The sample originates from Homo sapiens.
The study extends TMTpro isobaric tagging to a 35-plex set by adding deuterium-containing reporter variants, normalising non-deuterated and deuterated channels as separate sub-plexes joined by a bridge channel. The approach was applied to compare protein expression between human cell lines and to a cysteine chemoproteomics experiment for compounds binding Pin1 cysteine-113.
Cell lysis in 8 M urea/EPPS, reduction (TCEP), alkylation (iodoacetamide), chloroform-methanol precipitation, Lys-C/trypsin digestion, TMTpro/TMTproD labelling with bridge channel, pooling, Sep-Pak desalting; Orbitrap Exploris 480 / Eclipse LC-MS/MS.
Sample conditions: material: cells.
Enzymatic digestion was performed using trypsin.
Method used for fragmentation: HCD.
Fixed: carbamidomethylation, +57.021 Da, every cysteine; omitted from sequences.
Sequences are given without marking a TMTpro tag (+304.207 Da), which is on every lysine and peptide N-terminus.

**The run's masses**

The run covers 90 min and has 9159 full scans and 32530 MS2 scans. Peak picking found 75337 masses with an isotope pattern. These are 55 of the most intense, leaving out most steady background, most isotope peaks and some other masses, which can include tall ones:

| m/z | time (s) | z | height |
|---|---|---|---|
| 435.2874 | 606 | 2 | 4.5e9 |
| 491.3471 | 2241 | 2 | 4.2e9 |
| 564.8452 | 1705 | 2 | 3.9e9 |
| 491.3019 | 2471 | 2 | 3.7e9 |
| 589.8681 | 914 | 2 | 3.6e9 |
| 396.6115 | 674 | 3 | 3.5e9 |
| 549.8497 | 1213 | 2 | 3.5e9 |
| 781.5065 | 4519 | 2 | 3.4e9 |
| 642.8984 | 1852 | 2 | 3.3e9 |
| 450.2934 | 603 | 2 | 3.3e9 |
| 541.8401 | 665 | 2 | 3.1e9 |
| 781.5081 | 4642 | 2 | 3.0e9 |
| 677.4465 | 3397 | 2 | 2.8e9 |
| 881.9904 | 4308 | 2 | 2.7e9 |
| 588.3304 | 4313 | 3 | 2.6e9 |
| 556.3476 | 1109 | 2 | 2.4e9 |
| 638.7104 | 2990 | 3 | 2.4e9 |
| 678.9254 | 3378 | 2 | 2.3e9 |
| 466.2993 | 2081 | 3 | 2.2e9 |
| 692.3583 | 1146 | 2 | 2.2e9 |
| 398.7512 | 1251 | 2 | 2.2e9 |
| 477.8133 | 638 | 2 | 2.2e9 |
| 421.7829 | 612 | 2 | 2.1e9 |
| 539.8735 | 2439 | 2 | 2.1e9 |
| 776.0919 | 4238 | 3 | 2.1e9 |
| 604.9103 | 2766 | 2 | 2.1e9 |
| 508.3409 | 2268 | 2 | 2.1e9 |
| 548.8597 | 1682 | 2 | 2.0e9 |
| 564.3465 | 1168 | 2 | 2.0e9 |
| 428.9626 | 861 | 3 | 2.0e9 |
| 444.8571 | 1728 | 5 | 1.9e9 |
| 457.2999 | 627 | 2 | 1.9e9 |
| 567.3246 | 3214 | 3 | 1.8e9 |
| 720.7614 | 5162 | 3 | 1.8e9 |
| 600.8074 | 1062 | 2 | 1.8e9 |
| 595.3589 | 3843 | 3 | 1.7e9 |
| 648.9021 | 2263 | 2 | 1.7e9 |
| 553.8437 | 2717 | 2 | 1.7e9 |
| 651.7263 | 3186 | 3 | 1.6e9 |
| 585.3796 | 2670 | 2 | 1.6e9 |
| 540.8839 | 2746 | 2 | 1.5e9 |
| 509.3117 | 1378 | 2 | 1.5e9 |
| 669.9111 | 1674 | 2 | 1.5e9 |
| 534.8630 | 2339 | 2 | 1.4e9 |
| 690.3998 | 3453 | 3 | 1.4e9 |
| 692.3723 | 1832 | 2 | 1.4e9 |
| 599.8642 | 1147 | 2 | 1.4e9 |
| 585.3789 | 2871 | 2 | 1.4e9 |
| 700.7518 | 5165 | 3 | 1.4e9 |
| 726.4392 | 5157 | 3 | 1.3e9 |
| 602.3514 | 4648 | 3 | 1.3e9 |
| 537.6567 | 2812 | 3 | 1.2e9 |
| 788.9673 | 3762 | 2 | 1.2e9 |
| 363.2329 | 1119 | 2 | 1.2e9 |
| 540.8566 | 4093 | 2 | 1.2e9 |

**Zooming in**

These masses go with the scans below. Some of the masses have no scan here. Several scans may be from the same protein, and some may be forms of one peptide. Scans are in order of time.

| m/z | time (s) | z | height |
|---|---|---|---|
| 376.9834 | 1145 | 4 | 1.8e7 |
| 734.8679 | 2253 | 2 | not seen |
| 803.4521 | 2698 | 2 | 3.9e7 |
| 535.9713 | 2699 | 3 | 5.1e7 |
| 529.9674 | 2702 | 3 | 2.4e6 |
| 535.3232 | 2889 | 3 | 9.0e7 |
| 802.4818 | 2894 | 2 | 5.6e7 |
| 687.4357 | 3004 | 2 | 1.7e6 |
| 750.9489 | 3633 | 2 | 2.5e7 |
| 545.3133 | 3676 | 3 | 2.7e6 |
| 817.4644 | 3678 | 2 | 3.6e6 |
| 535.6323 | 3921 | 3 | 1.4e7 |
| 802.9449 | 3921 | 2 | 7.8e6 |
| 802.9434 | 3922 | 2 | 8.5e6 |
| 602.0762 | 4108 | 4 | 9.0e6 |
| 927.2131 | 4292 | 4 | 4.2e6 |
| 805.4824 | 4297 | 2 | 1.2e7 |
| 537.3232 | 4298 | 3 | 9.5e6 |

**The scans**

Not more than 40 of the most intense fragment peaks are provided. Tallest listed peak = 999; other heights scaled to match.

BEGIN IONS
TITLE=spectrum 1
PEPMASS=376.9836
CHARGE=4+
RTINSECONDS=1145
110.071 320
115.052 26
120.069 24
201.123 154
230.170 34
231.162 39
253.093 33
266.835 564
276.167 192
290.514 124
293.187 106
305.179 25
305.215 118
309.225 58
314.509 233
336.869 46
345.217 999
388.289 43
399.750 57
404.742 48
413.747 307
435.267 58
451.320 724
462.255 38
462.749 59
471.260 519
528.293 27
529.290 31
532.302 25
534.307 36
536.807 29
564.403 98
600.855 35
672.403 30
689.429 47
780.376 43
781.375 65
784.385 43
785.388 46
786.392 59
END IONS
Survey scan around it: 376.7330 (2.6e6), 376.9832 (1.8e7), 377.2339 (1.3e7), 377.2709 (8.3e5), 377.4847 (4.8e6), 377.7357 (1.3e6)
Sequence: RLDHDLK
Confidence in the match: 0.99
Assigned peaks:
ion	m/z
y1	451.320
y2	564.403
b1^2	231.162
b3	689.429
b3^2	345.217
b4^2	413.747
b4^3	276.167
b5^2	471.260
b5^3	314.509
b3-NH3	672.403
b4-H2O^2	404.742
b5-H2O^2	462.255
b5-NH3^2	462.749
int(DH)	253.093
immonium H	110.071
whole tag	305.215

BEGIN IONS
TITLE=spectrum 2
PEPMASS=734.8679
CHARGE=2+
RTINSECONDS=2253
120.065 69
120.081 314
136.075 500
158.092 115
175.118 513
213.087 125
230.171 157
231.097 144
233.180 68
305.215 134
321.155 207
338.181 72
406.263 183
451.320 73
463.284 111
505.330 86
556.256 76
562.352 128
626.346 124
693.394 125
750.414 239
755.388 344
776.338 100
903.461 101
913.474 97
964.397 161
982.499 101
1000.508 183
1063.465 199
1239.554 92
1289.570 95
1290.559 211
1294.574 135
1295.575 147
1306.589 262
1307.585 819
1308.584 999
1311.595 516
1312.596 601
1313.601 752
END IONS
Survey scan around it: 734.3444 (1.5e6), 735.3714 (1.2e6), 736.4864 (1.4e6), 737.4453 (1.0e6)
Sequence: TVGMGYSMYR
Confidence in the match: 0.99
Assigned peaks:
ion	m/z
y1	175.118
y2	338.181
y4	556.256
y6	776.338
y8	964.397
y9	1063.465
b1	406.263
b2	505.330
b3	562.352
b4	693.394
b5	750.414
b6	913.474
b7	1000.508
y1-NH3	158.092
y2-NH3	321.155
b7-H2O	982.499
immonium Y	136.075
whole tag	305.215

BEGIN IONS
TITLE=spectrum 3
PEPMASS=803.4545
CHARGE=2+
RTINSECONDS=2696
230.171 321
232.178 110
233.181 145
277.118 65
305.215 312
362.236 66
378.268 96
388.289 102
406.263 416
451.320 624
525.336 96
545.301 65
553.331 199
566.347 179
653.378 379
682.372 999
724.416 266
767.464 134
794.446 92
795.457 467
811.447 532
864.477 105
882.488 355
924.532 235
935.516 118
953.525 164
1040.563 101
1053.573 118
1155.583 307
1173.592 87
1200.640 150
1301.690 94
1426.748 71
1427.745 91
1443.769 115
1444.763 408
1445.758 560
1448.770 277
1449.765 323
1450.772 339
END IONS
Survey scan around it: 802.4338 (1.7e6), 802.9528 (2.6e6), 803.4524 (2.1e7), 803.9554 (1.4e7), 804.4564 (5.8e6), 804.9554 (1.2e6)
Sequence: TFEISASDK
Confidence in the match: 0.99
Assigned peaks:
ion	m/z
y1	451.320
y2	566.347
y3	653.378
y4	724.416
y5	811.447
y6	924.532
y7	1053.573
y8	1200.640
b1	406.263
b2	553.331
b3	682.372
b4	795.457
b5	882.488
b6	953.525
b7	1040.563
b8	1155.583
b5-H2O	864.477
b6-H2O	935.516
a1	378.268
a2	525.336
a4	767.464
prec-H2O^2	794.446
int(FE)	277.118
whole tag	305.215

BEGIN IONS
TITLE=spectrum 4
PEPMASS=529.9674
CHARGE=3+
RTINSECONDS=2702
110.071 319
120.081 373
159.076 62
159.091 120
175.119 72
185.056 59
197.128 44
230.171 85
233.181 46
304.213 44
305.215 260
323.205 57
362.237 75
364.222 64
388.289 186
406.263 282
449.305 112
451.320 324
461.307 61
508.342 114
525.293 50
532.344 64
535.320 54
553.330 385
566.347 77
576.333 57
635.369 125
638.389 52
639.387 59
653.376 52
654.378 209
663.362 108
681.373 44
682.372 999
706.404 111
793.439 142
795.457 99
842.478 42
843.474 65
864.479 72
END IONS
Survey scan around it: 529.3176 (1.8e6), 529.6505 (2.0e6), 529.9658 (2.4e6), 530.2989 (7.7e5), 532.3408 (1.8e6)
Compared with scan 3, this peptide measures about 18.01 Da lighter. Recurring here: that scan's b1, b2, b3, b4, y1 and y2. Shifted by that mass: that scan's y3 to 635.369, y4 to 706.404, y5 to 793.439.
Sequence: TFEISAS(-h2o)DK
Confidence in the match: 0.70
Alternative assignments: TFEIS(-h2o)ASDK, 0.15
The doubt is over which residue is modified.
Assigned peaks for the leading candidate:
ion	m/z
y1	451.320
y2	566.347
y3	635.369
y4	706.404
y5	793.439
b1	406.263
b2	553.330
b3	682.372
b4	795.457
b2-H2O	535.320
b5-H2O	864.479
a3	654.378
int(SA)	159.076
int(S(-h2o)D)	185.056
immonium F	120.081
whole tag	305.215

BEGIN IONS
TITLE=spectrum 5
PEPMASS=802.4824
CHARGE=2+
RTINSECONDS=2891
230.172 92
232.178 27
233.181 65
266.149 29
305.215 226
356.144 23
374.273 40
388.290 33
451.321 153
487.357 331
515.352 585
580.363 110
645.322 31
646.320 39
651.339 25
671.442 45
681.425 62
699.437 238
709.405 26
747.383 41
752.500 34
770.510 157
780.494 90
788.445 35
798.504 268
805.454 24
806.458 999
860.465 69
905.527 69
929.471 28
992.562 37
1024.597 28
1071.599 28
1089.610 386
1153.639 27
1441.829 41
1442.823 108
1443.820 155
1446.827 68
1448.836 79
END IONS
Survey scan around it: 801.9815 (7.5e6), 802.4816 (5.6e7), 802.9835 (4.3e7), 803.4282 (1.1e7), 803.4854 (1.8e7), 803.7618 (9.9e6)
Sequence: PLPSVPEEK
Confidence in the match: 0.99
Assigned peaks:
ion	m/z
y1	451.321
y2	580.363
y3	709.405
y4	806.458
y5	905.527
y6	992.562
y7	1089.610
b2	515.352
b4	699.437
b5	798.504
b7	1024.597
b8	1153.639
y4-H2O	788.445
y7-H2O	1071.599
b4-H2O	681.425
b5-H2O	780.494
a1	374.273
a2	487.357
a4	671.442
a5	770.510
int(PEE)	356.144
whole tag	305.215

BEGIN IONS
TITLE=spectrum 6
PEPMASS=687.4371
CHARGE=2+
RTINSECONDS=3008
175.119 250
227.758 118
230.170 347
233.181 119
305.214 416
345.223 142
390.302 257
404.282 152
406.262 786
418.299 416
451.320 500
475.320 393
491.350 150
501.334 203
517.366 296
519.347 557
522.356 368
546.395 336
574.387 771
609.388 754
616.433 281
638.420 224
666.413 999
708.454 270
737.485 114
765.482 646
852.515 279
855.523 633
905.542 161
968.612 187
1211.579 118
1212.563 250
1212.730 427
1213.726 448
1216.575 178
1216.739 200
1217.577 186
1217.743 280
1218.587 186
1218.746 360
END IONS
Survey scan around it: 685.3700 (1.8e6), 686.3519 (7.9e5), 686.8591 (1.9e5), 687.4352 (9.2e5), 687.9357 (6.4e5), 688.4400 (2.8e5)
Sequence: TIFVSAK
Confidence in the match: 0.99
Assigned peaks:
ion	m/z
y1	451.320
y2	522.356
y3	609.388
y4	708.454
y5	855.523
y6	968.612
b1	406.262
b2	519.347
b3	666.413
b4	765.482
b5	852.515
b2-H2O	501.334
b6-H2O	905.542
a2	491.350
a3	638.420
a4	737.485
whole tag	305.214

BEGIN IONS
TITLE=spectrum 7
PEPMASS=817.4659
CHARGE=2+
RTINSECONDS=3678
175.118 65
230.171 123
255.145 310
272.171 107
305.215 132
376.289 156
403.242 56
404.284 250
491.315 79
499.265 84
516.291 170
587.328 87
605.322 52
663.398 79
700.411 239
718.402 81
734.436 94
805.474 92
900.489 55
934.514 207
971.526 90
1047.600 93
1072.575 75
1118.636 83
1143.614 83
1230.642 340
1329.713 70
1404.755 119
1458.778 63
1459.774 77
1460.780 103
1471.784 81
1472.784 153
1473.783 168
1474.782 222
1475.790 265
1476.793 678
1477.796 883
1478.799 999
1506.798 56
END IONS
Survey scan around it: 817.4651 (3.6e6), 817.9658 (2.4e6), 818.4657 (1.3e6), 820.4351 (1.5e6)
Sequence: VSATAAELAPFPR
Confidence in the match: 0.99
Assigned peaks:
ion	m/z
y1	175.118
y2	272.171
y4	516.291
y5	587.328
y6	700.411
y8	900.489
y9	971.526
y10	1072.575
y11	1143.614
y12	1230.642
b1	404.284
b2	491.315
b4	663.398
b5	734.436
b6	805.474
b7	934.514
b8	1047.600
b9	1118.636
y2-NH3	255.145
y4-NH3	499.265
a1	376.289
whole tag	305.215

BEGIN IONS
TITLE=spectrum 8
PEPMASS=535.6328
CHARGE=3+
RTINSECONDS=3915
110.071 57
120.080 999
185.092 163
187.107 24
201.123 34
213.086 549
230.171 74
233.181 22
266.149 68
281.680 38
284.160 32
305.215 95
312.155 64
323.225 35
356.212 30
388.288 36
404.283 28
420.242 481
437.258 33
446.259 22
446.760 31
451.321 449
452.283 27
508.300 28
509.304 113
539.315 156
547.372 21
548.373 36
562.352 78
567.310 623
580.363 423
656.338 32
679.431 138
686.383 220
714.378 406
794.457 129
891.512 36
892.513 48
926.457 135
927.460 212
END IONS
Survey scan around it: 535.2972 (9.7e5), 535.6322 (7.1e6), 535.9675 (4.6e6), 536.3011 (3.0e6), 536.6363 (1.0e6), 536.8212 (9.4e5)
Sequence: DFFPDVEK
Confidence in the match: 0.99
Assigned peaks:
ion	m/z
y1	451.321
y2	580.363
y3	679.431
y4	794.457
y5	891.512
y5^2	446.259
b1	420.242
b2	567.310
b3	714.378
b5	926.457
y2-H2O	562.352
y2-H2O^2	281.680
y5-H2O^2	437.258
a2	539.315
a3	686.383
int(PD-CO)	185.092
int(PD)	213.086
int(PDV)	312.155
immonium F	120.080
whole tag	305.215

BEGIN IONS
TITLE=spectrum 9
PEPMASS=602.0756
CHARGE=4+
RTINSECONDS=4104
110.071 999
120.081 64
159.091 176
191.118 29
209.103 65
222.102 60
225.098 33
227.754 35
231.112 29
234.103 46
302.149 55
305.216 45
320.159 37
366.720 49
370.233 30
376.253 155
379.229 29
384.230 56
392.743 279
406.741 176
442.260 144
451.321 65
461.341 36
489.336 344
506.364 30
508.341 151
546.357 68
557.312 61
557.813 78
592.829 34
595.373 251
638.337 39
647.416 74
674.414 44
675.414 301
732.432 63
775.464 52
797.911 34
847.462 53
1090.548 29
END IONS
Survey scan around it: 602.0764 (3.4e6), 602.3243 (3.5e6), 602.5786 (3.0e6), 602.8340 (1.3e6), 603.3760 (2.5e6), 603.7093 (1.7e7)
Sequence: AIWHAFTALDQDHSGK
Confidence in the match: 0.99
Assigned peaks:
ion	m/z
y1	451.321
y2	508.341
y3	595.373
y4	732.432
y4^2	366.720
y5	847.462
y7	1090.548
b1	376.253
b2	489.336
b3	675.414
b4^2	406.741
b5^2	442.260
b7-H2O^2	557.312
b8-H2O^2	592.829
a2	461.341
a3	647.416
int(HA)	209.103
int(HS)	225.098
int(AFT-H2O)	302.149
int(AFT)	320.159
immonium H	110.071
immonium F	120.081
immonium W	159.091
whole tag	305.216
b7-H2O^2 iso1	557.813

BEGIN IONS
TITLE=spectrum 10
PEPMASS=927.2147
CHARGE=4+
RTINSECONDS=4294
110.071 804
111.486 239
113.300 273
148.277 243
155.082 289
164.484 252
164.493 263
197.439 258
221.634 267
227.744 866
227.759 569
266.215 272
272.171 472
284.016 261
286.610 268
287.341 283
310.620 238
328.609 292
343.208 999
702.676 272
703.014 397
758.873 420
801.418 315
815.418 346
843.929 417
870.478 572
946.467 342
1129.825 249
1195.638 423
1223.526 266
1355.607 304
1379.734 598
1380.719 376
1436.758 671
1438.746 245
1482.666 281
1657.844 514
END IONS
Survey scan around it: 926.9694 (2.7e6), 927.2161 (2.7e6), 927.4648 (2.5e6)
Sequence: RNEAASPGSGGGGGGLGPGAHGYGPSPIDLWLDAPR with an M+1 precursor
Confidence in the match: 0.90
Assigned peaks:
ion	m/z
y2	272.171
y3	343.208
y7	870.478
y10	1195.638
y12	1379.734
y13	1436.758
b15^2	758.873
b16^2	815.418
b17^2	843.929
b22^3	702.676
int(PG)	155.082
immonium H	110.071
b22^3 iso1	703.014

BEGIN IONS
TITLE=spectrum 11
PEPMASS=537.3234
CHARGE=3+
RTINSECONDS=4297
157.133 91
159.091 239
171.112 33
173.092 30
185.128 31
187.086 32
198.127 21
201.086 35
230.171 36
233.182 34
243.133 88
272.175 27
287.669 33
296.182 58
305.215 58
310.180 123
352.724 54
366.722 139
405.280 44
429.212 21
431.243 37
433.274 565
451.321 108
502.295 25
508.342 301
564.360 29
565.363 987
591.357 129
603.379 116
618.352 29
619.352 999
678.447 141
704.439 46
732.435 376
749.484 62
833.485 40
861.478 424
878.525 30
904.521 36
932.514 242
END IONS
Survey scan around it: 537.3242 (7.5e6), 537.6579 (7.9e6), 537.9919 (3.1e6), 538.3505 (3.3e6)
Sequence: QWLEALGGK
Confidence in the match: 0.99
Assigned peaks:
ion	m/z
y1	451.321
y2	508.342
y3	565.363
y4	678.447
y5	749.484
y6	878.525
b1	433.274
b2	619.352
b3	732.435
b4	861.478
b5	932.514
a1	405.280
a2	591.357
a3	704.439
a4	833.485
a5	904.521
int(AL-CO)	157.133
int(LG)	171.112
int(EA-CO)	173.092
int(AL)	185.128
int(EA)	201.086
int(LE)	243.133
int(WLE)	429.212
immonium W	159.091
whole tag	305.215

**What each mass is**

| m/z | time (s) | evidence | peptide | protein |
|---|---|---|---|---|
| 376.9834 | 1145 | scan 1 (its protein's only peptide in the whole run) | RLDHDLK | ARMC8 (rests on one peptide) |
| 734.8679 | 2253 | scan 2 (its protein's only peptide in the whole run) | TVGMGYSMYR | HIGD1A (rests on one peptide) |
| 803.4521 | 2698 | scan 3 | TFEISASDK | SWAP70 |
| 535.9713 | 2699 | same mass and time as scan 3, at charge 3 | TFEISASDK | SWAP70 |
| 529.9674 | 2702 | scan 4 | TFEISAS(-h2o)DK (site uncertain) | SWAP70 |
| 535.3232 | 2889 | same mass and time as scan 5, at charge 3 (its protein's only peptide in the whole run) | PLPSVPEEK | PAK2 (rests on one peptide) |
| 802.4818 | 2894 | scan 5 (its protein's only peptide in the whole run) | PLPSVPEEK | PAK2 (rests on one peptide) |
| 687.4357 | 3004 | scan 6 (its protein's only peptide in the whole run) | TIFVSAK | EIF3M (rests on one peptide) |
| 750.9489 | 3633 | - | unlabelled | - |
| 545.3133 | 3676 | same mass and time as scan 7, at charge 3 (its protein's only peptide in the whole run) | VSATAAELAPFPR | HOXA10 (rests on one peptide) |
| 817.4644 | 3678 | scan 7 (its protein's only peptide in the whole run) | VSATAAELAPFPR | HOXA10 (rests on one peptide) |
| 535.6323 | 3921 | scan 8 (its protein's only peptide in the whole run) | DFFPDVEK | ESS2 (rests on one peptide) |
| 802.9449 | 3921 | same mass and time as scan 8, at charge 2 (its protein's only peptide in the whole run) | DFFPDVEK | ESS2 (rests on one peptide) |
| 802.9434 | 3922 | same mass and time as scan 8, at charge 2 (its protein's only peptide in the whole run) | DFFPDVEK | ESS2 (rests on one peptide) |
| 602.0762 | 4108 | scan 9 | AIWHAFTALDQDHSGK | SWAP70 |
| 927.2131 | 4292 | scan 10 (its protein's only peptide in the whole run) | RNEAASPGSGGGGGGLGPGAHGYGPSPIDLWLDAPR with an M+1 precursor | HOXA10 (rests on one peptide) |
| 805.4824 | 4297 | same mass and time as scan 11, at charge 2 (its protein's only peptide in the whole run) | QWLEALGGK | ARHGAP10 (rests on one peptide) |
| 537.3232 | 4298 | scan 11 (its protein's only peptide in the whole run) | QWLEALGGK | ARHGAP10 (rests on one peptide) |

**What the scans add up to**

- Scans 3, 4 and 9: 2 peptides of Switch-associated protein 70 (SWAP70, Q9UH65). These scans cover residues 11-26 and 283-291 of its 585 residues.
- Scans 7 and 10: 2 peptides of Homeobox protein Hox-A10 (HOXA10, P31260). These scans cover residues 88-123 and 181-193 of its 410 residues.